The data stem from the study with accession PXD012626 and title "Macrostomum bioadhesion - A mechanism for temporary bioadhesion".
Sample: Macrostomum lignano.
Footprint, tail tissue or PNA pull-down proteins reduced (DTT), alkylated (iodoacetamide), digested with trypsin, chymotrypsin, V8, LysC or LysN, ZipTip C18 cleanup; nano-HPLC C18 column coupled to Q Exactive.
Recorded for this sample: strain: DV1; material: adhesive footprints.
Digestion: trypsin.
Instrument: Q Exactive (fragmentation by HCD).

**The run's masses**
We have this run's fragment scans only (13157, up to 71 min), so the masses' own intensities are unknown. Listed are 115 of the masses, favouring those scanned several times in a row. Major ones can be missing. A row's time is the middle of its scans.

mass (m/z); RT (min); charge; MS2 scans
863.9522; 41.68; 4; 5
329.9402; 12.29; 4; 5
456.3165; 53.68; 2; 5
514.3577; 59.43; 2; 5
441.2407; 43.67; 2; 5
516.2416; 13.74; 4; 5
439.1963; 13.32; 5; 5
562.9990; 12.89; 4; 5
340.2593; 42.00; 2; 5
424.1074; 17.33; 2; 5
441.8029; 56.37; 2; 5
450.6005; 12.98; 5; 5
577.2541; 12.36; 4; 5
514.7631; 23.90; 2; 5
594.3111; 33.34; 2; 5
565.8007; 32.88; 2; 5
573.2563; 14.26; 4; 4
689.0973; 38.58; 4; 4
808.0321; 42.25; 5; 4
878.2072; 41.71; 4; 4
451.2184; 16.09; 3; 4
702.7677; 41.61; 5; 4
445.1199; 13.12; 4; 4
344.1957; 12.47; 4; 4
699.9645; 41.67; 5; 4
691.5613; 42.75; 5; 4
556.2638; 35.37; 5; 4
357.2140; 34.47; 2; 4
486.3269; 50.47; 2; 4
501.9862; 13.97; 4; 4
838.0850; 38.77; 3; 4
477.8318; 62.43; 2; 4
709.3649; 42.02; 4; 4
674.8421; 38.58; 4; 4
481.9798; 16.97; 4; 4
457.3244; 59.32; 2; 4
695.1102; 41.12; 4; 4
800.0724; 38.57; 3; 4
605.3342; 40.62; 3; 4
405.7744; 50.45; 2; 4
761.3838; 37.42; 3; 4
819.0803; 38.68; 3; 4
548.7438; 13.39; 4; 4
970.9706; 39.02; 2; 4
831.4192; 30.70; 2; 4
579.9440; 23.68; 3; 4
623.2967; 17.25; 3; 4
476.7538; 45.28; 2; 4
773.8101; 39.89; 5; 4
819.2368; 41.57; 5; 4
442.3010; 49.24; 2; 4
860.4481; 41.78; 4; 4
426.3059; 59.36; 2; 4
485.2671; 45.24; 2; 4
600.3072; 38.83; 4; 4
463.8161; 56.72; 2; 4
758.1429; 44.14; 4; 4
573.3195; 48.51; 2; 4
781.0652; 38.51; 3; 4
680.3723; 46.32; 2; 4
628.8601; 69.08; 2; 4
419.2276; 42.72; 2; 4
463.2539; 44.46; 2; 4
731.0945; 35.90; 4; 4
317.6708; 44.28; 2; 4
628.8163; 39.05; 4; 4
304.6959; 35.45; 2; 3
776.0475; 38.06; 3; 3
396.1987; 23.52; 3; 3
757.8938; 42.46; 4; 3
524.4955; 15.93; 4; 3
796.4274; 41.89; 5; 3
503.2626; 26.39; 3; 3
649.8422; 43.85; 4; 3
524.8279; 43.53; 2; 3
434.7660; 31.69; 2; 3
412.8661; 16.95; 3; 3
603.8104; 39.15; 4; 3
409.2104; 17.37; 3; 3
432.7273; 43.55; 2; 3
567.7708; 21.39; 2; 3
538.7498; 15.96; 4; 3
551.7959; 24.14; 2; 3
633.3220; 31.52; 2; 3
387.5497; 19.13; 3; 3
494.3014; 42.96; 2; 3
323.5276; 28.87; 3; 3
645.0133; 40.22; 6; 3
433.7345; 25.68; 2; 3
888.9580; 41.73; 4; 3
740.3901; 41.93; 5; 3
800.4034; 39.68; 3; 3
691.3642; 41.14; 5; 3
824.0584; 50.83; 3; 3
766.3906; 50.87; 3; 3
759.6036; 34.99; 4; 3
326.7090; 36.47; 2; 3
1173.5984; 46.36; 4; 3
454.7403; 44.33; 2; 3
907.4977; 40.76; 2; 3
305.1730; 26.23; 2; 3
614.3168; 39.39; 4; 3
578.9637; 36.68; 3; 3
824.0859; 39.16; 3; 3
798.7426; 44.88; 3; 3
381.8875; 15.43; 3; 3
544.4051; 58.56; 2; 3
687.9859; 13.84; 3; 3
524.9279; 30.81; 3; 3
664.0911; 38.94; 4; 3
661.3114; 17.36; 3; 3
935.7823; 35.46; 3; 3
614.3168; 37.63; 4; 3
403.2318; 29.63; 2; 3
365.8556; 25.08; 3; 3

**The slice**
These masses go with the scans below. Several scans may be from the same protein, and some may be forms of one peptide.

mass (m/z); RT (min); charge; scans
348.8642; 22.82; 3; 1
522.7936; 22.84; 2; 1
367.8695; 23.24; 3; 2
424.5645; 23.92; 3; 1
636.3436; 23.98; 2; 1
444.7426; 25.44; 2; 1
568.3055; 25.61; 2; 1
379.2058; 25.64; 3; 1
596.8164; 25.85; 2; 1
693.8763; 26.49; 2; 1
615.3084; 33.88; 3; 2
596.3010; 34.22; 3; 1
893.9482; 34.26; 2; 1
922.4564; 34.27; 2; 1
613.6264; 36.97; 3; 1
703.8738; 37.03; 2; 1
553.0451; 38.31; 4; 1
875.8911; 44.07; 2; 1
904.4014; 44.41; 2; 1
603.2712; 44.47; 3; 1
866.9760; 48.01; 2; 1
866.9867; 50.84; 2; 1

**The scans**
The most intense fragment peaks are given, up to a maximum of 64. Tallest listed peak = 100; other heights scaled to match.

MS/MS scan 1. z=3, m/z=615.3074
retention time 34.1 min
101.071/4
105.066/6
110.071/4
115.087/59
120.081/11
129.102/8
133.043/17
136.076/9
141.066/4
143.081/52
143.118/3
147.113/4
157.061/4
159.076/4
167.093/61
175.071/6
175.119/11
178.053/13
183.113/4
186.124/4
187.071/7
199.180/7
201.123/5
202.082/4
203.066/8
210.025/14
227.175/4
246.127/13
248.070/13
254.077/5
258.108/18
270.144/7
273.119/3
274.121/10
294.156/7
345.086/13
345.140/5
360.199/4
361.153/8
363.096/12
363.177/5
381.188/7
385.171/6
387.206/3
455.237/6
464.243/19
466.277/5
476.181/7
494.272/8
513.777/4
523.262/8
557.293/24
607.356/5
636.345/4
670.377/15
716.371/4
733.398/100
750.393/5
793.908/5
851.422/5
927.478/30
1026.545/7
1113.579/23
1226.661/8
Fragment matches:
  101.071 imm Q
  110.071 imm H
  115.087 a2
  133.043 imm C(cam)
  136.076 imm Y
  143.081 b2
  159.076 int. AD-CO
  175.071 int. DS-CO
  175.119 y1
  183.113 int. IS-H2O
  187.071 int. AD
  199.180 int. LI-CO
  201.123 int. IS
  203.066 int. DS
  227.175 int. LI
  246.127 int. C[Carbamidomethyl]L-CO
  248.070 int. SC[Carbamidomethyl]
  258.108 b3
  274.121 int. C[Carbamidomethyl]L
  294.156 int. VH[Carbamidomethyl]
  345.086 int. DSC[Carbamidomethyl]-H2O
  345.140 b4
  360.199 y3
  361.153 int. SC[Carbamidomethyl]L
  363.096 int. DSC[Carbamidomethyl]
  363.177 int. SVH[Carbamidomethyl]-H2O
  381.188 int. SVH[Carbamidomethyl]
  387.206 int. C[Carbamidomethyl]LI
  464.243 y7++
  476.181 int. DSC[Carbamidomethyl]L
  494.272 int. ISVH[Carbamidomethyl]
  513.777 y8++
  523.262 y4
  557.293 y9++
  636.345 y5
  670.377 y11++
  716.371 y6-NH3
  733.398 y6
  750.393 y12++
  793.908 y13++
  851.422 y14++
  927.478 y7
  1026.545 y8
  1113.579 y9
  1226.661 y10
Leading candidate: AADSC[Carbamidomethyl]LISVH[Carbamidomethyl]PLYQGR (confidence 90%)
Source protein: VWFD domain-containing protein (A0A1I8GGF5)

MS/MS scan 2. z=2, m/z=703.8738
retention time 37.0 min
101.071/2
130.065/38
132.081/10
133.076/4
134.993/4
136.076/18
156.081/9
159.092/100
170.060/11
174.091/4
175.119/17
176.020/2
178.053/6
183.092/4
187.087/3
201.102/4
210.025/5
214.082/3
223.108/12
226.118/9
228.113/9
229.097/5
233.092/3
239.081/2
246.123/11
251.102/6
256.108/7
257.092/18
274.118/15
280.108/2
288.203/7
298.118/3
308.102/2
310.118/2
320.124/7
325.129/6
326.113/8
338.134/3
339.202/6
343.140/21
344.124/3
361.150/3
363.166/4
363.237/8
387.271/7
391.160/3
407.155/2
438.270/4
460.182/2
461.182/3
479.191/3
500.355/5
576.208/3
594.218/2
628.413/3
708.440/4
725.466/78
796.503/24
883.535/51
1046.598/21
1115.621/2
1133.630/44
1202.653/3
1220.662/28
Fragment matches:
  101.071 imm Q
  136.076 imm Y
  159.092 imm W
  175.119 y1
  223.108 int. SY-CO
  226.118 int. PQ
  233.092 int. SY-H2O
  246.123 a2
  251.102 int. SY
  256.108 b2-H2O
  274.118 b2
  288.203 y2
  320.124 int. SSY-H2O
  338.134 int. SSY
  339.202 int. PQI
  343.140 b3-H2O
  361.150 b3
  363.237 y6++
  387.271 y3
  438.270 int. PQIV
  500.355 y4
  628.413 y5
  708.440 y6-NH3
  725.466 y6
  796.503 y7
  883.535 y8
  1046.598 y9
  1115.621 y10-H2O
  1133.630 y10
  1202.653 y11-H2O
  1220.662 y11
Leading candidate: WSSYSAPQIVLR (confidence 99%)
Source protein: VWFD domain-containing protein (A0A1I8GGF5)

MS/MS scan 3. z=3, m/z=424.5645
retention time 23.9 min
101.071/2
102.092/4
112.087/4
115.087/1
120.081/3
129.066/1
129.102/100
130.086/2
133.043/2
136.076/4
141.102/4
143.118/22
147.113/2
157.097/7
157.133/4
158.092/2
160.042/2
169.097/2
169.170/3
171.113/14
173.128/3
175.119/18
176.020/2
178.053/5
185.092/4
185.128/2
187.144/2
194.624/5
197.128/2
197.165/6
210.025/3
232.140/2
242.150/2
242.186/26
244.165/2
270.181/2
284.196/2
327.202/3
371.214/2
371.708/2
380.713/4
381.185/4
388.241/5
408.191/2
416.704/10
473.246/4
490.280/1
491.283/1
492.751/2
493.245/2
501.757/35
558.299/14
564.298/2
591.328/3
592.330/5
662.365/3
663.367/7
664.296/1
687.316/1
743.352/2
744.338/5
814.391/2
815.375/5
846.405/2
Fragment matches:
  101.071 int. AG-CO
  112.087 imm R-NH3
  129.066 int. AG
  129.102 a1
  143.118 int. LG-CO
  157.097 b1
  157.133 int. LA-CO
  158.092 y1-NH3
  171.113 int. LG
  175.119 y1
  185.128 int. LA
  194.624 y3++
  242.150 int. GLA
  242.186 a2
  270.181 b2
  284.196 int. LGL
  327.202 b3
  371.214 y3-NH3
  381.185 y7++
  388.241 y3
  408.191 y8-NH3++
  416.704 y8++
  473.246 y9++
  492.751 y10-H2O++
  493.245 y10-NH3++
  501.757 y10++
  558.299 y11++
  687.316 y6-NH3
  743.352 y7-H2O
  744.338 y7-NH3
  814.391 y8-H2O
  815.375 y8-NH3
Leading candidate: [Carbamidomethyl]-VLGLAGSNDGRR (confidence 90%)
Source protein: VWFD domain-containing protein (A0A1I8GGF5)

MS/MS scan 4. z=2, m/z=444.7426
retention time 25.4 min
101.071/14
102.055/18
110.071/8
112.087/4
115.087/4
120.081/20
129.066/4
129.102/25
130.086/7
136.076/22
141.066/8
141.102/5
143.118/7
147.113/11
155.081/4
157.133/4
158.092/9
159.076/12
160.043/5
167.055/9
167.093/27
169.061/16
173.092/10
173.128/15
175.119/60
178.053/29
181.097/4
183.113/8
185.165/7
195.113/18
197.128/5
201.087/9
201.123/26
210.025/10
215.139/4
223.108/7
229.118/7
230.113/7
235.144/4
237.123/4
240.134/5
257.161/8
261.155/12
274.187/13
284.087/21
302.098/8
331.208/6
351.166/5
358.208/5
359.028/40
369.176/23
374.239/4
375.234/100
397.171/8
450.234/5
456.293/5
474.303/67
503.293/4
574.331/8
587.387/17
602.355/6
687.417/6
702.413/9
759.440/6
Fragment matches:
  102.055 a1
  112.087 imm R-NH3
  158.092 y1-NH3
  159.076 a2
  169.061 b2-H2O
  173.128 int. VT-CO
  175.119 y1
  183.113 int. VT-H2O
  201.123 int. VT
  229.118 int. DL
  257.161 y2-NH3
  274.187 y2
  284.087 b3-H2O
  302.098 b3
  358.208 y3-NH3
  375.234 y3
  397.171 b4-H2O
  456.293 y4-H2O
  474.303 y4
  587.387 y5
  702.413 y6
  759.440 y7
Leading candidate: EGDLVTVR (confidence 99%)
Source protein: VWFD domain-containing protein (A0A1I8GGF5)

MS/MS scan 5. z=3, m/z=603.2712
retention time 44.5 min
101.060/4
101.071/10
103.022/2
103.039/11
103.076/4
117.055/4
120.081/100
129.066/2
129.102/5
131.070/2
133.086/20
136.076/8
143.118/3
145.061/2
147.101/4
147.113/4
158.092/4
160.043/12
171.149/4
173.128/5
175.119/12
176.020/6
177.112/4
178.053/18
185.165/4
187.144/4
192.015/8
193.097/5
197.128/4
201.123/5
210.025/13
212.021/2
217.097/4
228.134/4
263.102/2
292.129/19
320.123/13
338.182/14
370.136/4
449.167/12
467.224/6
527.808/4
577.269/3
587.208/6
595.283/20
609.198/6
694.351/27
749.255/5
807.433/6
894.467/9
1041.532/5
Fragment matches:
  101.071 imm Q
  120.081 imm F
  136.076 imm Y
  145.061 a1
  158.092 y1-NH3
  173.128 int. SI-CO
  175.119 y1
  201.123 int. SI
  228.134 int. VQ
  292.129 a2
  320.123 b2
  338.182 y2
  449.167 b3
  467.224 y3
  577.269 y4-H2O
  595.283 y4
  609.198 b4
  694.351 y5
  749.255 b6-H2O
  807.433 y6
  894.467 y7
  1041.532 y8
Leading candidate: [Carbamidomethyl]-DFEC[Carbamidomethyl]SAFSIVQEYR (confidence 70%)
Source protein: VWFD domain-containing protein (A0A1I8GGF5), if the peptide is right

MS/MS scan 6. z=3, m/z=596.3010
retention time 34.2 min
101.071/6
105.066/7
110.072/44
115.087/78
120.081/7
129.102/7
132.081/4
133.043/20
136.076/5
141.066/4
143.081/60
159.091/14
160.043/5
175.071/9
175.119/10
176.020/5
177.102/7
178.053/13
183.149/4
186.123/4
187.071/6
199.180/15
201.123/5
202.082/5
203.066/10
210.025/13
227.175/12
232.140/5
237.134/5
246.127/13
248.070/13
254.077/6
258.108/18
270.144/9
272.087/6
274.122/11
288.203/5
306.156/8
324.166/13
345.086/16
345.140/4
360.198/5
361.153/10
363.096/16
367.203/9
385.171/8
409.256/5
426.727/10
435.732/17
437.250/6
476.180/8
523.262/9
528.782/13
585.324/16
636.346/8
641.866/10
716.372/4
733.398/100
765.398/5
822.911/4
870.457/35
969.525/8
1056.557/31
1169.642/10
Against scan 1, this peptide measures about 57.02 Da lighter. Shared peaks include that scan's b2, b3, b4, y1, y3, y4, y5 and y6. Shifted by that mass, divided by the ion's charge: that scan's y7 to 870.457, y7++ to 435.732, y8 to 969.525, y9 to 1056.557, y9++ to 528.782.
Fragment matches:
  101.071 imm Q
  110.072 imm H
  115.087 a2
  133.043 imm C(cam)
  136.076 imm Y
  143.081 b2
  175.071 int. DS-CO
  175.119 y1
  187.071 int. AD
  199.180 int. LI-CO
  201.123 int. IS
  203.066 int. DS
  227.175 int. LI
  232.140 y2
  237.134 int. VH
  246.127 int. C[Carbamidomethyl]L-CO
  248.070 int. SC[Carbamidomethyl]
  258.108 b3
  274.122 int. C[Carbamidomethyl]L
  306.156 int. SVH-H2O
  324.166 int. SVH
  345.086 int. DSC[Carbamidomethyl]-H2O
  345.140 b4
  360.198 y3
  361.153 int. SC[Carbamidomethyl]L
  363.096 int. DSC[Carbamidomethyl]
  367.203 y6++
  435.732 y7++
  437.250 int. ISVH
  476.180 int. DSC[Carbamidomethyl]L
  523.262 y4
  528.782 y9++
  585.324 y10++
  636.346 y5
  641.866 y11++
  716.372 y6-NH3
  733.398 y6
  765.398 y13++
  822.911 y14++
  870.457 y7
  969.525 y8
  1056.557 y9
  1169.642 y10
Leading candidate: AADSC[Carbamidomethyl]LISVHPLYQGR (confidence 99%)
Source protein: VWFD domain-containing protein (A0A1I8GGF5)

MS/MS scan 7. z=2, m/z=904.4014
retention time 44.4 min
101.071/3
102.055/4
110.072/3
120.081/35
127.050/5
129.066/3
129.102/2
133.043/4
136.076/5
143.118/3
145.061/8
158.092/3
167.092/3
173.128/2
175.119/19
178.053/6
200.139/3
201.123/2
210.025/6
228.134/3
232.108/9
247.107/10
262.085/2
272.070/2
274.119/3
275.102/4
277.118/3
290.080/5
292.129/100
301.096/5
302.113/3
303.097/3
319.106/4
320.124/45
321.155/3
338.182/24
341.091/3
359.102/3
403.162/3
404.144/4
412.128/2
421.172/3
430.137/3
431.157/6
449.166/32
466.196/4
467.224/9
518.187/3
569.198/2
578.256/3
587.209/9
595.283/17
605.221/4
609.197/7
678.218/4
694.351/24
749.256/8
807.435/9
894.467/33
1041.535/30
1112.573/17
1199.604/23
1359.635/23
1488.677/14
Fragment matches:
  101.071 imm Q
  102.055 imm E
  120.081 imm F
  133.043 imm C(cam)
  136.076 imm Y
  145.061 a1
  158.092 y1-NH3
  173.128 int. SI-CO
  175.119 y1
  200.139 int. VQ-CO
  201.123 int. SI
  228.134 int. VQ
  262.085 int. EC[Carbamidomethyl]-CO
  272.070 int. EC[Carbamidomethyl]-H2O
  277.118 int. FE
  290.080 int. EC[Carbamidomethyl]
  292.129 a2
  301.096 int. C[Carbamidomethyl]SA-H2O
  302.113 b2-H2O
  319.106 int. C[Carbamidomethyl]SA
  320.124 b2
  321.155 y2-NH3
  338.182 y2
  421.172 a3
  431.157 b3-H2O
  449.166 b3
  467.224 y3
  578.256 y4-NH3
  595.283 y4
  609.197 b4
  678.218 b5-H2O
  694.351 y5
  749.256 b6-H2O
  807.435 y6
  894.467 y7
  1041.535 y8
  1112.573 y9
  1199.604 y10
  1359.635 y11
  1488.677 y12
Leading candidate: [Carbamidomethyl]-DFEC[Carbamidomethyl]SAFSIVQEYR (confidence 60%) or D[Carbamidomethyl]FEC[Carbamidomethyl]SAFSIVQEYR (confidence 10%)
These differ only in where the modification sits.
Source protein: VWFD domain-containing protein (A0A1I8GGF5), if the peptide is right

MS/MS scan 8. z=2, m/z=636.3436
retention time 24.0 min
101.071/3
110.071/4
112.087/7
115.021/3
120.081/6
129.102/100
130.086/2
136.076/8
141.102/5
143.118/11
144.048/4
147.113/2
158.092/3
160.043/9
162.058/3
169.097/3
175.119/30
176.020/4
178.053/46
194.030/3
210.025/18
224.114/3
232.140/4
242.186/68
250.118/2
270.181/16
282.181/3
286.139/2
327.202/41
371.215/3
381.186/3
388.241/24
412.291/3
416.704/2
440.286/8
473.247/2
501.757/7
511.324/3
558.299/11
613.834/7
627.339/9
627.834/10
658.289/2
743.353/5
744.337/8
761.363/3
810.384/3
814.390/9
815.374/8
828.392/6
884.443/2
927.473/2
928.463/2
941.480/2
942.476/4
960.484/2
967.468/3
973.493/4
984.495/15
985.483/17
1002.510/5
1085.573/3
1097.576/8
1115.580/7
Same neutral mass as scan 3, at another charge and at about the same time. Shared peaks include that scan's b3, y1, y3, y7++, y8++, y9++, y10++ and y11++.
Fragment matches:
  112.087 imm R-NH3
  129.102 a1
  158.092 y1-NH3
  175.119 y1
  242.186 a2
  270.181 b2
  327.202 b3
  371.215 y3-NH3
  381.186 y7++
  388.241 y3
  412.291 a4
  416.704 y8++
  440.286 b4
  473.247 y9++
  501.757 y10++
  511.324 b5
  558.299 y11++
  627.339 p-H2O++
  627.834 p-NH3++
  743.353 y7-H2O
  744.337 y7-NH3
  761.363 y7
  814.390 y8-H2O
  815.374 y8-NH3
  884.443 b9
  927.473 y9-H2O
  928.463 y9-NH3
  984.495 y10-H2O
  985.483 y10-NH3
  1002.510 y10
  1097.576 b11
  1115.580 y11
Leading candidate: [Carbamidomethyl]-VLGLAGSNDGRR (confidence 85%)
Source protein: VWFD domain-containing protein (A0A1I8GGF5)

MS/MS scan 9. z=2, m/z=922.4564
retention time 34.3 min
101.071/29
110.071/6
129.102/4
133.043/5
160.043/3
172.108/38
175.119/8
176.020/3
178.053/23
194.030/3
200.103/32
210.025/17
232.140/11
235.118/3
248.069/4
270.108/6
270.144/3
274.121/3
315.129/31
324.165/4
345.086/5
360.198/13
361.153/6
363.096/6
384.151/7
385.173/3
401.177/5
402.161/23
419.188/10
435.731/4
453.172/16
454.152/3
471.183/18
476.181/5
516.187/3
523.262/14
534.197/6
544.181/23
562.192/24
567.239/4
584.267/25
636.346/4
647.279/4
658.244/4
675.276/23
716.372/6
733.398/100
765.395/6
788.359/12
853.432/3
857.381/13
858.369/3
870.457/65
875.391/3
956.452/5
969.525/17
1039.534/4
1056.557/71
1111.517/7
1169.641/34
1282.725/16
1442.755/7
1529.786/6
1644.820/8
The same neutral mass as scan 1, at another charge and at about the same time. A modification may sit on another residue here, which would move the fragments between the two sites. The peaks in common include scan 1's y1, y3, y4, y5 and y6.
Fragment matches:
  101.071 a1
  110.071 imm H
  133.043 imm C(cam)
  172.108 a2
  175.119 y1
  200.103 b2
  232.140 y2
  235.118 int. HP
  248.069 int. SC[Carbamidomethyl]
  274.121 int. C[Carbamidomethyl]L
  315.129 b3
  324.165 int. SVH
  345.086 int. DSC[Carbamidomethyl]-H2O
  360.198 y3
  361.153 int. SC[Carbamidomethyl]L
  363.096 int. DSC[Carbamidomethyl]
  384.151 b4-H2O
  402.161 b4
  476.181 int. DSC[Carbamidomethyl]L
  523.262 y4
  534.197 a5
  544.181 b5-H2O
  562.192 b5
  636.346 y5
  647.279 a6
  675.276 b6
  716.372 y6-NH3
  733.398 y6
  765.395 y13++
  788.359 b7
  853.432 y7-NH3
  857.381 b8-H2O
  870.457 y7
  875.391 b8
  956.452 b9-H2O
  969.525 y8
  1039.534 y9-NH3
  1056.557 y9
  1111.517 b10
  1169.641 y10
  1282.725 y11
  1442.755 y12
  1529.786 y13
  1644.820 y14
Leading candidate: [Carbamidomethyl]-AADSC[Carbamidomethyl]LISVHPLYQGR (confidence 70%)
Source protein: VWFD domain-containing protein (A0A1I8GGF5), if the peptide is right

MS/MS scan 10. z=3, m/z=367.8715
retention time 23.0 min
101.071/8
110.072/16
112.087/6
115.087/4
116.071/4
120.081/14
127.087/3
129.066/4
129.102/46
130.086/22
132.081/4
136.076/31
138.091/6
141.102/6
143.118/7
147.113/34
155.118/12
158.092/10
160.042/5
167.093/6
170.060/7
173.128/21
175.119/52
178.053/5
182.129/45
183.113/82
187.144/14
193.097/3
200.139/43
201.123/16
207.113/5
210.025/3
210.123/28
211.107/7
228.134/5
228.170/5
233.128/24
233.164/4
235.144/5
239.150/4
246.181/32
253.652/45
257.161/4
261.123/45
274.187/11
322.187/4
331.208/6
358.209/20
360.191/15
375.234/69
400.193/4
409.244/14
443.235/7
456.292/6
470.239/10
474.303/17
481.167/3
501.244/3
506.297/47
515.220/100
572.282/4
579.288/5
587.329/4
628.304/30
Fragment matches:
  112.087 imm R-NH3
  158.092 y1-NH3
  175.119 y1
  257.161 y2-NH3
  274.187 y2
  358.209 y3-NH3
  375.234 y3
  400.193 b3
  456.292 y4-H2O
  474.303 y4
  515.220 b4
  628.304 b5
Leading candidate: [Carbamidomethyl]-REGDLVTVR (confidence 45%) or RE[Carbamidomethyl]GDLVTVR (confidence 15%)
These differ only in where the modification sits.
Source protein: VWFD domain-containing protein (A0A1I8GGF5), if the peptide is right

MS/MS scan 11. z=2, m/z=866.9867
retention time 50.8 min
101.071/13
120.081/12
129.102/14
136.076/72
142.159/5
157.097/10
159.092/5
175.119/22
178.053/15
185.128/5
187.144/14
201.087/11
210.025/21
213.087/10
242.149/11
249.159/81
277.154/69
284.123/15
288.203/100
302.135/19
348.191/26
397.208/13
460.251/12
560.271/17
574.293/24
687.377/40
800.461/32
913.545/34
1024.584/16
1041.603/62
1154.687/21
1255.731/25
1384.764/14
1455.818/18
Fragment matches:
  101.071 imm Q
  136.076 imm Y
  175.119 y1
  185.128 int. LA
  201.087 int. AE
  242.149 int. IQ
  249.159 a2
  277.154 b2
  284.123 int. AET-H2O
  288.203 y2
  302.135 int. AET
  348.191 b3
  460.251 y4
  560.271 b5-H2O
  574.293 y5
  687.377 y6
  800.461 y7
  913.545 y8
  1024.584 y9-NH3
  1041.603 y9
  1154.687 y10
  1255.731 y11
  1384.764 y12
  1455.818 y13
Leading candidate: YLAETIQLILNGDIR as its M+1 isotope (confidence 99%)
Source protein: VWFD domain-containing protein (A0A1I8GGF5)

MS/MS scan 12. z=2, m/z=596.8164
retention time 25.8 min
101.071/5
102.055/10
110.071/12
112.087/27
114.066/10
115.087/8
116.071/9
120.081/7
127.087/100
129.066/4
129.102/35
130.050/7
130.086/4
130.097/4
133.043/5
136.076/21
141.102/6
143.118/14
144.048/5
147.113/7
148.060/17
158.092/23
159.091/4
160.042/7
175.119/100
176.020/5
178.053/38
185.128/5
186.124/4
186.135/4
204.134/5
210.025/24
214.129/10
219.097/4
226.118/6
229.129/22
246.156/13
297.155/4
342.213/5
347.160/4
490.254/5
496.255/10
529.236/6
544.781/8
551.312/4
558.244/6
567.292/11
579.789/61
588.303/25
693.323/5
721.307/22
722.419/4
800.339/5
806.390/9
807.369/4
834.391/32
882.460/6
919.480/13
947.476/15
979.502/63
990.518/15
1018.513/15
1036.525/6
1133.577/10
Fragment matches:
  112.087 imm R-NH3
  133.043 imm C(cam)
  136.076 imm Y
  158.092 y1-NH3
  175.119 y1
  185.128 int. IA
  186.135 a1
  214.129 b1
  229.129 y2-NH3
  246.156 y2
  342.213 y3-NH3
  490.254 y8++
  558.244 b4
  588.303 p-NH3++
  721.307 b5
  722.419 y6
  834.391 b6
  919.480 a7
  947.476 b7
  979.502 y8
  990.518 a8
  1018.513 b8
Leading candidate: [Carbamidomethyl]-RPC[Carbamidomethyl]SYLIAR (confidence 80%)
Source protein: VWFD domain-containing protein (A0A1I8GGF5), if the peptide is right

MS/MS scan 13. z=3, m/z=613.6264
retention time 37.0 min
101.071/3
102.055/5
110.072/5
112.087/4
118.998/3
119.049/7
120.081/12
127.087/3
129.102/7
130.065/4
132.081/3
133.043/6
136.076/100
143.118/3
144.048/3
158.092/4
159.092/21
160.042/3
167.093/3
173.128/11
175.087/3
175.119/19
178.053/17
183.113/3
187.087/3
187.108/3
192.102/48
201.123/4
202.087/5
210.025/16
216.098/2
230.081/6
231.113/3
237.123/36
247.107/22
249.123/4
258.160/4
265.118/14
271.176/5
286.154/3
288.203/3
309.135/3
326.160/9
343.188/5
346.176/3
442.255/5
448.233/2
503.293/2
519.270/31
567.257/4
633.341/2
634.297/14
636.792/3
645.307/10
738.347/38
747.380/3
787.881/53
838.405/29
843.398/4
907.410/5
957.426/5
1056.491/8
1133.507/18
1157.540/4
Fragment matches:
  102.055 imm E
  112.087 imm R-NH3
  133.043 imm C(cam)
  136.076 imm Y
  158.092 y1-NH3
  159.092 imm W
  173.128 int. TV-CO
  175.119 y1
  183.113 int. TV-H2O
  201.123 int. TV
  237.123 a2
  247.107 b2-H2O
  258.160 int. VW-CO
  265.118 b2
  271.176 y2-NH3
  286.154 int. VW
  288.203 y2
  343.188 int. WR
  346.176 b3-H2O
  442.255 int. VWR
  448.233 y3
  519.270 y4
  567.257 y9++
  634.297 y5
  636.792 y10-NH3++
  645.307 y10++
  738.347 y11++
  747.380 y6
  787.881 y12++
  838.405 y13++
  907.410 y7
  1133.507 y9
Leading candidate: YTVWRPEC[Carbamidomethyl]IDAC[Carbamidomethyl]LR (confidence 99%)
Source protein: VWFD domain-containing protein (A0A1I8GGF5)

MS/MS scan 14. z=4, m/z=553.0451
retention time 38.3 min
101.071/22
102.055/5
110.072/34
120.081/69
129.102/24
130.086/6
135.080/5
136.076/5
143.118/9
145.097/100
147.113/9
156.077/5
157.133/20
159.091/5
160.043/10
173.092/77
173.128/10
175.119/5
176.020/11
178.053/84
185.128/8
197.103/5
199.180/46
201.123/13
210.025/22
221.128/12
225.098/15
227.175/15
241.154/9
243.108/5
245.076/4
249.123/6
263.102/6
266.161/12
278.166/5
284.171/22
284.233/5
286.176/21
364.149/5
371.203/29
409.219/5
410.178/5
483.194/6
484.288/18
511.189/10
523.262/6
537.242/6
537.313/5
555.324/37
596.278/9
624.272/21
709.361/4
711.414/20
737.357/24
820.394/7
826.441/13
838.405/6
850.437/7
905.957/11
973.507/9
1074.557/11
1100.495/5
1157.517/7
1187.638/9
Fragment matches:
  110.072 imm H
  120.081 imm F
  129.102 y1-H2O
  130.086 y1-NH3
  145.097 a2
  147.113 y1
  157.133 int. AI-CO
  173.092 b2
  173.128 int. LS-CO
  185.128 int. AI
  197.103 int. SH-CO
  199.180 int. IL-CO
  201.123 int. LS
  221.128 int. TF-CO
  225.098 int. SH
  227.175 int. IL
  249.123 int. TF
  263.102 int. FD
  266.161 y2-H2O
  278.166 y5++
  284.171 y2
  286.176 b3
  364.149 int. TFD
  371.203 y3
  409.219 int. ALSH
  484.288 y4
  537.313 y5-H2O
  555.324 y5
  711.414 y7
  826.441 y8
  905.957 y17++
  973.507 y9
  1074.557 y10
  1187.638 y11
Leading candidate: TAILSGDNHLITFDGVALSHK (confidence 99%)
Source protein: VWFD domain-containing protein (A0A1I8GGF5)

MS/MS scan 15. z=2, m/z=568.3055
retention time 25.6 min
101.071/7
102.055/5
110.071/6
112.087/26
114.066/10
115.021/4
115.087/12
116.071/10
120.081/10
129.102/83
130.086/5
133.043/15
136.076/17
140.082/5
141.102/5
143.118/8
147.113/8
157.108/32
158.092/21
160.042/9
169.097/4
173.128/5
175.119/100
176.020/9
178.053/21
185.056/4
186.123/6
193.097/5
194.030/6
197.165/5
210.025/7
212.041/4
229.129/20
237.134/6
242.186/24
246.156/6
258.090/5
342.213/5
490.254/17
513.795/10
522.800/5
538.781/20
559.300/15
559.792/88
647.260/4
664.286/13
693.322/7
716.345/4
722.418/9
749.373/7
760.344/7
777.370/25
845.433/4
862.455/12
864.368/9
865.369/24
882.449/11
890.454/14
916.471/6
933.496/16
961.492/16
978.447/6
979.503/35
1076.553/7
Fragment matches:
  112.087 imm R-NH3
  133.043 imm C(cam)
  136.076 imm Y
  157.108 y1-H2O
  158.092 y1-NH3
  175.119 y1
  229.129 y2-NH3
  237.134 b2-NH3
  246.156 y2
  258.090 int. PC[Carbamidomethyl]
  342.213 y3-NH3
  490.254 y8++
  559.300 p-H2O++
  559.792 p-NH3++
  647.260 b5-NH3
  664.286 b5
  722.418 y6
  749.373 a6
  760.344 b6-NH3
  777.370 b6
  862.455 a7
  882.449 y7
  890.454 b7
  933.496 a8
  961.492 b8
  979.503 y8
Leading candidate: RPC[Carbamidomethyl]SYLIAR (confidence 99%)
Source protein: VWFD domain-containing protein (A0A1I8GGF5)

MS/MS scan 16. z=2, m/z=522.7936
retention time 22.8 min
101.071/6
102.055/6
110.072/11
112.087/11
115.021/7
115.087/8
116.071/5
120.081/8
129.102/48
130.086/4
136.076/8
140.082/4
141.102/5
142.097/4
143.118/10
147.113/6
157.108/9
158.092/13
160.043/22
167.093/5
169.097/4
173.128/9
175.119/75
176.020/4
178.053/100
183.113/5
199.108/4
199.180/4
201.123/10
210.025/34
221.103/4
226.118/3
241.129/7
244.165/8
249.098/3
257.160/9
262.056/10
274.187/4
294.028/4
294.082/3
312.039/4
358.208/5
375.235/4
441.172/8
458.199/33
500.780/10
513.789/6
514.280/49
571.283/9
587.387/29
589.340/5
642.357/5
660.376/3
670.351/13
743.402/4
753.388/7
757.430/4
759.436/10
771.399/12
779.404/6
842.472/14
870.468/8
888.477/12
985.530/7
Compared with scan 4, the neutral mass is about 156.10 Da heavier. Recurring here: that scan's y1, y2, y3, y5 and y7. Moved by the same mass: that scan's b3 to 458.199 (b4 here).
Fragment matches:
  102.055 imm E
  112.087 imm R-NH3
  157.108 y1-H2O
  158.092 y1-NH3
  175.119 y1
  257.160 y2-NH3
  274.187 y2
  358.208 y3-NH3
  375.235 y3
  441.172 b4-NH3
  458.199 b4
  513.789 p-H2O++
  514.280 p-NH3++
  571.283 b5
  587.387 y5
  642.357 a6
  670.351 b6
  743.402 a7
  753.388 b7-H2O
  759.436 y7
  771.399 b7
  842.472 a8
  870.468 b8
  888.477 y8
Leading candidate: REGDLVTVR (confidence 99%)
Source protein: VWFD domain-containing protein (A0A1I8GGF5)

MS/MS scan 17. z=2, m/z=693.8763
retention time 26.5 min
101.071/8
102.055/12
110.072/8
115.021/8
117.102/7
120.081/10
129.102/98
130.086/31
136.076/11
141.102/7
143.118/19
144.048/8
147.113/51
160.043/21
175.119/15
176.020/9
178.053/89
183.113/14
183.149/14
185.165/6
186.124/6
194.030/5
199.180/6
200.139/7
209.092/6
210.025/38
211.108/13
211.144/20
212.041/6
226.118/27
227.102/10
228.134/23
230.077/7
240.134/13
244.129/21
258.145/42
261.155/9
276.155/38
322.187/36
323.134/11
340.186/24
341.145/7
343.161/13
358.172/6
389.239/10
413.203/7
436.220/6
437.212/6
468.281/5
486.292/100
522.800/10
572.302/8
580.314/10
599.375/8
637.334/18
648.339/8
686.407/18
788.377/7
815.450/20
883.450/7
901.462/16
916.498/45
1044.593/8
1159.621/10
Fragment matches:
  102.055 imm E
  129.102 y1-H2O
  130.086 y1-NH3
  147.113 y1
  183.149 int. LP-CO
  200.139 a2
  211.108 b2-NH3
  211.144 int. LP
  228.134 b2
  230.077 int. ND
  244.129 int. DK
  258.145 y2-H2O
  276.155 y2
  340.186 int. PLE
  343.161 b3
  358.172 int. NDK
  389.239 y3
  468.281 y4-H2O
  486.292 y4
  522.800 y9++
  572.302 b5
  580.314 y10++
  599.375 y5
  637.334 y11++
  686.407 y6
  788.377 b7
  815.450 y7
  883.450 b8-H2O
  901.462 b8
  916.498 y8
  1044.593 y9
  1159.621 y10
Leading candidate: LNDKTESLPLEK (confidence 99%)
Source protein: VWFD domain-containing protein (A0A1I8GGF5)

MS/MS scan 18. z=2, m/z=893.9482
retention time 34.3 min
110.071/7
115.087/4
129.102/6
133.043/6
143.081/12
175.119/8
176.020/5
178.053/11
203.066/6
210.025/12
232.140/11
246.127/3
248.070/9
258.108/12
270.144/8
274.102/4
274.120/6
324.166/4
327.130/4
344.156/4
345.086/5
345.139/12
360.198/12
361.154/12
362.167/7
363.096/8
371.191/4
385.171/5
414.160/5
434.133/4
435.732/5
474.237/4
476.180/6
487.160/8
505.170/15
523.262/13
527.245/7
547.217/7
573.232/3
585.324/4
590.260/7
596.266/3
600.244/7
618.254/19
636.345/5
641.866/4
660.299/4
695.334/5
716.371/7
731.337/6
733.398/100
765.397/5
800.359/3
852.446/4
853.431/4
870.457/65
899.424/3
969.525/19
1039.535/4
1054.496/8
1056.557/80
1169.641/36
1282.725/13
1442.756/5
Same neutral mass as scan 6, in a different charge state and at about the same time. The peaks in common include that scan's y6, y7, y8, y9, y10, y10++, y11++ and y13++.
Fragment matches:
  110.071 imm H
  115.087 a2
  133.043 imm C(cam)
  143.081 b2
  175.119 y1
  203.066 int. DS
  232.140 y2
  246.127 int. C[Carbamidomethyl]L-CO
  248.070 int. SC[Carbamidomethyl]
  258.108 b3
  274.102 int. ADS
  274.120 int. C[Carbamidomethyl]L
  324.166 int. SVH
  327.130 b4-H2O
  345.086 int. DSC[Carbamidomethyl]-H2O
  345.139 b4
  360.198 y3
  361.154 int. SC[Carbamidomethyl]L
  363.096 int. DSC[Carbamidomethyl]
  434.133 int. ADSC[Carbamidomethyl]
  474.237 int. SC[Carbamidomethyl]LI
  476.180 int. DSC[Carbamidomethyl]L
  487.160 b5-H2O
  505.170 b5
  523.262 y4
  585.324 y10++
  590.260 a6
  600.244 b6-H2O
  618.254 b6
  636.345 y5
  641.866 y11++
  716.371 y6-NH3
  731.337 b7
  733.398 y6
  765.397 y13++
  800.359 b8-H2O
  853.431 y7-NH3
  870.457 y7
  899.424 b9-H2O
  969.525 y8
  1039.535 y9-NH3
  1054.496 b10
  1056.557 y9
  1169.641 y10
  1282.725 y11
  1442.756 y12
Leading candidate: AADSC[Carbamidomethyl]LISVHPLYQGR (confidence 99%)
Source protein: VWFD domain-containing protein (A0A1I8GGF5)

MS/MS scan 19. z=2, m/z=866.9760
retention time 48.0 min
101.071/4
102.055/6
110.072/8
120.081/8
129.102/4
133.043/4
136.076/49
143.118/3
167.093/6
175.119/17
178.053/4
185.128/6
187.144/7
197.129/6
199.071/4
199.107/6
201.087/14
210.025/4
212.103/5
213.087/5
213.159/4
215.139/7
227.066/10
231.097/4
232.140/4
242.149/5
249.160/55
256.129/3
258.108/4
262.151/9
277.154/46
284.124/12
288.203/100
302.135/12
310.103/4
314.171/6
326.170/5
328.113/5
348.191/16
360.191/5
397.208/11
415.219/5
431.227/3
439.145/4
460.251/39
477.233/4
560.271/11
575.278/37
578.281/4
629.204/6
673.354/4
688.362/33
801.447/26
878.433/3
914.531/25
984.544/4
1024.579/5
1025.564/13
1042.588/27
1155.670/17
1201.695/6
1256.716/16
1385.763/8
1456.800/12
Fragment matches:
  101.071 imm Q
  102.055 imm E
  136.076 imm Y
  175.119 y1
  185.128 int. LA
  187.144 int. TI-CO
  197.129 int. TI-H2O
  201.087 int. AE
  213.087 int. ET-H2O
  215.139 int. TI
  231.097 int. ET
  242.149 int. IQ
  249.160 a2
  277.154 b2
  284.124 int. AET-H2O
  288.203 y2
  302.135 int. AET
  314.171 int. LAE
  348.191 b3
  415.219 int. LAET
  460.251 y4
  477.233 b4
  560.271 b5-H2O
  575.278 y5
  578.281 b5
  673.354 b6-H2O
  688.362 y6
  801.447 y7
  914.531 y8
  1024.579 y9-H2O
  1025.564 y9-NH3
  1042.588 y9
  1155.670 y10
  1256.716 y11
  1385.763 y12
  1456.800 y13
Leading candidate: YLAETIQLILN[Deamidated]GDIR (confidence 99%)
Source protein: VWFD domain-containing protein (A0A1I8GGF5)

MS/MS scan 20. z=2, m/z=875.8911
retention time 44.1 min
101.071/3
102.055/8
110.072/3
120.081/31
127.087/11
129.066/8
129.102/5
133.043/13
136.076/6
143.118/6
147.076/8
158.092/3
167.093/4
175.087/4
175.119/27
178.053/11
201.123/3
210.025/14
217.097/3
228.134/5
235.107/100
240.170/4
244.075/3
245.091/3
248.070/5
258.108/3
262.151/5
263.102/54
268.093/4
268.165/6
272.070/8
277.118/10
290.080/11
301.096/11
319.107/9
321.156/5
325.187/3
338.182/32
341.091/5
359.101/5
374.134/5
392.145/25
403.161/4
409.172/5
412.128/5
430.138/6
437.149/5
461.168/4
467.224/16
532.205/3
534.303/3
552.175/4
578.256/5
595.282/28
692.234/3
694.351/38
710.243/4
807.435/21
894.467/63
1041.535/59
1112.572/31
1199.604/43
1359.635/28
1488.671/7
Fragment matches:
  101.071 imm Q
  102.055 imm E
  120.081 imm F
  133.043 imm C(cam)
  136.076 imm Y
  158.092 y1-NH3
  175.119 y1
  201.123 int. SI
  228.134 int. VQ
  235.107 a2
  245.091 b2-H2O
  248.070 int. C[Carbamidomethyl]S
  258.108 int. QE
  263.102 b2
  272.070 int. EC[Carbamidomethyl]-H2O
  277.118 int. FE
  290.080 int. EC[Carbamidomethyl]
  301.096 int. C[Carbamidomethyl]SA-H2O
  319.107 int. C[Carbamidomethyl]SA
  321.156 y2-NH3
  338.182 y2
  374.134 b3-H2O
  392.145 b3
  437.149 int. FEC[Carbamidomethyl]
  467.224 y3
  552.175 b4
  578.256 y4-NH3
  595.282 y4
  692.234 b6-H2O
  694.351 y5
  710.243 b6
  807.435 y6
  894.467 y7
  1041.535 y8
  1112.572 y9
  1199.604 y10
  1359.635 y11
  1488.671 y12
Leading candidate: DFEC[Carbamidomethyl]SAFSIVQEYR (confidence 99%)
Source protein: VWFD domain-containing protein (A0A1I8GGF5)

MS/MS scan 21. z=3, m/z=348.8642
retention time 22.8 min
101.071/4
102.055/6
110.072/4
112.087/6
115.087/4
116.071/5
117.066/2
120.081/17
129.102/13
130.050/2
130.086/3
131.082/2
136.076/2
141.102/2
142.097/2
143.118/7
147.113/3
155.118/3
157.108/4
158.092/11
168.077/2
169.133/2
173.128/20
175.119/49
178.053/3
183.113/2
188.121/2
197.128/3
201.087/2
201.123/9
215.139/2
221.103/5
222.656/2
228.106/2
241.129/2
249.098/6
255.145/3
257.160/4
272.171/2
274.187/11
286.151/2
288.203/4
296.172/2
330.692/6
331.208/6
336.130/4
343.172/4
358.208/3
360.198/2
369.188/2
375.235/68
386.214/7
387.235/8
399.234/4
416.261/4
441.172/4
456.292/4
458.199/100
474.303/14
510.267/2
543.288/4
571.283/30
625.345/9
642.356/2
The same neutral mass as scan 16, at another charge and at about the same time. Recurring here: scan 16's b4, b5, y1, y2 and y3.
Fragment matches:
  102.055 imm E
  112.087 imm R-NH3
  157.108 y1-H2O
  158.092 y1-NH3
  173.128 int. VT-CO
  175.119 y1
  183.113 int. VT-H2O
  188.121 y3++
  201.123 int. VT
  257.160 y2-NH3
  274.187 y2
  286.151 b2
  343.172 b3
  358.208 y3-NH3
  375.235 y3
  441.172 b4-NH3
  456.292 y4-H2O
  458.199 b4
  474.303 y4
  543.288 a5
  571.283 b5
Leading candidate: REGDLVTVR (confidence 99%)
Source protein: VWFD domain-containing protein (A0A1I8GGF5)

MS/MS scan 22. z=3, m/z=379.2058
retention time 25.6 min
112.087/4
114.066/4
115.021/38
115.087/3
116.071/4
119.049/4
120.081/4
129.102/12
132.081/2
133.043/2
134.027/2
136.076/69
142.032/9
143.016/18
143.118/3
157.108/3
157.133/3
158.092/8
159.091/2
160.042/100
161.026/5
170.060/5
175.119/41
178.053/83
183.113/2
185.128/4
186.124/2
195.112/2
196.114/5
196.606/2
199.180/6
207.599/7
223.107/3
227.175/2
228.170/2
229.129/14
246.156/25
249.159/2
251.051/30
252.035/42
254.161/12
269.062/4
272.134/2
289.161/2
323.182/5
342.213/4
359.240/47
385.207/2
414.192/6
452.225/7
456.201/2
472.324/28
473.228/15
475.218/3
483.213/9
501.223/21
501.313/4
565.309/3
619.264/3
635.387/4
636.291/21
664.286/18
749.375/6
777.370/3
Same neutral mass as scan 15, in a different charge state and at about the same time. The peaks in common include that scan's b5, b6, y1 and y2.
Fragment matches:
  112.087 imm R-NH3
  133.043 imm C(cam)
  136.076 imm Y
  157.108 y1-H2O
  158.092 y1-NH3
  175.119 y1
  207.599 b3++
  229.129 y2-NH3
  246.156 y2
  254.161 b2
  342.213 y3-NH3
  359.240 y3
  414.192 b3
  472.324 y4
  473.228 a4
  483.213 b4-H2O
  501.223 b4
  635.387 y5
  636.291 a5
  664.286 b5
  749.375 a6
  777.370 b6
Leading candidate: RPC[Carbamidomethyl]SYLIAR (confidence 99%)
Source protein: VWFD domain-containing protein (A0A1I8GGF5)

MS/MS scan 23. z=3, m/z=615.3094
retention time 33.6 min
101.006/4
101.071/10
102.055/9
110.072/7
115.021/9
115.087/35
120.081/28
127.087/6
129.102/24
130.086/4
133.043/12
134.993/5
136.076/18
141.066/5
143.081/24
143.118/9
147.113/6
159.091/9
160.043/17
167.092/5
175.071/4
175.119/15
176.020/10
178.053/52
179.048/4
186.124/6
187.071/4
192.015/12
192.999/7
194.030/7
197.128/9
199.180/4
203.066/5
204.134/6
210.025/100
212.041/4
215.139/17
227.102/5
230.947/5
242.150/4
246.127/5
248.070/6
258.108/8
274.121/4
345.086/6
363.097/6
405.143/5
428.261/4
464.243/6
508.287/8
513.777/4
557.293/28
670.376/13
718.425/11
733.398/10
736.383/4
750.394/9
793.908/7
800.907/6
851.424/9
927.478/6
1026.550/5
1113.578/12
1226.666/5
Same precursor as scan 1 and at about the same time. The peaks in common include that scan's y8++, y9, y9++, y10, y11++, y12++, y13++ and y14++.
Fragment matches:
  101.071 imm Q
  110.072 imm H
  115.087 a2
  133.043 imm C(cam)
  136.076 imm Y
  143.081 b2
  175.119 y1
  258.108 b3
  345.086 int. DSC[Carbamidomethyl]-H2O
  363.097 int. DSC[Carbamidomethyl]
  464.243 y7++
  513.777 y8++
  557.293 y9++
  670.376 y11++
  733.398 y6
  750.394 y12++
  793.908 y13++
  851.424 y14++
  927.478 y7
  1026.550 y8
  1113.578 y9
  1226.666 y10
Leading candidate: AADSC[Carbamidomethyl]LISVH[Carbamidomethyl]PLYQGR (confidence 90%)
Source protein: VWFD domain-containing protein (A0A1I8GGF5)

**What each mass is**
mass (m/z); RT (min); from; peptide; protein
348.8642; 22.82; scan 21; REGDLVTVR; VWFD domain-containing protein (A0A1I8GGF5)
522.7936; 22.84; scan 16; REGDLVTVR; VWFD domain-containing protein (A0A1I8GGF5)
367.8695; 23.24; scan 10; [Carbamidomethyl]-REGDLVTVR (only a guess); VWFD domain-containing protein (A0A1I8GGF5), if the peptide is right
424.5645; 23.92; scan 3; [Carbamidomethyl]-VLGLAGSNDGRR; VWFD domain-containing protein (A0A1I8GGF5)
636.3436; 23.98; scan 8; [Carbamidomethyl]-VLGLAGSNDGRR; VWFD domain-containing protein (A0A1I8GGF5)
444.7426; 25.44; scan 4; EGDLVTVR; VWFD domain-containing protein (A0A1I8GGF5)
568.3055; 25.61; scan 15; RPC[Carbamidomethyl]SYLIAR; VWFD domain-containing protein (A0A1I8GGF5)
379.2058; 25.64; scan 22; RPC[Carbamidomethyl]SYLIAR; VWFD domain-containing protein (A0A1I8GGF5)
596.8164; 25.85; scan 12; [Carbamidomethyl]-RPC[Carbamidomethyl]SYLIAR (uncertain); VWFD domain-containing protein (A0A1I8GGF5), if the peptide is right
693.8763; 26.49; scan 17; LNDKTESLPLEK; VWFD domain-containing protein (A0A1I8GGF5)
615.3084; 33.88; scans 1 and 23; AADSC[Carbamidomethyl]LISVH[Carbamidomethyl]PLYQGR; VWFD domain-containing protein (A0A1I8GGF5)
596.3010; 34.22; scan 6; AADSC[Carbamidomethyl]LISVHPLYQGR; VWFD domain-containing protein (A0A1I8GGF5)
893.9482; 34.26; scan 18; AADSC[Carbamidomethyl]LISVHPLYQGR; VWFD domain-containing protein (A0A1I8GGF5)
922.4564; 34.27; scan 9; [Carbamidomethyl]-AADSC[Carbamidomethyl]LISVHPLYQGR (uncertain); VWFD domain-containing protein (A0A1I8GGF5), if the peptide is right
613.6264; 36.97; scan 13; YTVWRPEC[Carbamidomethyl]IDAC[Carbamidomethyl]LR; VWFD domain-containing protein (A0A1I8GGF5)
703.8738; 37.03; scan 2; WSSYSAPQIVLR; VWFD domain-containing protein (A0A1I8GGF5)
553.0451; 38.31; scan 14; TAILSGDNHLITFDGVALSHK; VWFD domain-containing protein (A0A1I8GGF5)
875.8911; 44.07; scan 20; DFEC[Carbamidomethyl]SAFSIVQEYR; VWFD domain-containing protein (A0A1I8GGF5)
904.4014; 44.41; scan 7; [Carbamidomethyl]-DFEC[Carbamidomethyl]SAFSIVQEYR (uncertain); VWFD domain-containing protein (A0A1I8GGF5), if the peptide is right
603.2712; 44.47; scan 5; [Carbamidomethyl]-DFEC[Carbamidomethyl]SAFSIVQEYR (uncertain); VWFD domain-containing protein (A0A1I8GGF5), if the peptide is right
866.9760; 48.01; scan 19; YLAETIQLILN[Deamidated]GDIR; VWFD domain-containing protein (A0A1I8GGF5)
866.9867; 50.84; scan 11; YLAETIQLILNGDIR as its M+1 isotope; VWFD domain-containing protein (A0A1I8GGF5)

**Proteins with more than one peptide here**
- Scans 1, 2, 3, 4, 6, 8, 11, 13, 14, 15, 16, 17, 18, 19, 20, 21, 22 and 23: 11 peptides of VWFD domain-containing protein (A0A1I8GGF5). These scans cover residues 3264-3278, 3290-3303, 3323-3334, 3376-3419, 3452-3463, 3475-3483 and 3499-3526 of its 3924 residues. Scans 5, 7, 9, 10 and 12 may belong here too.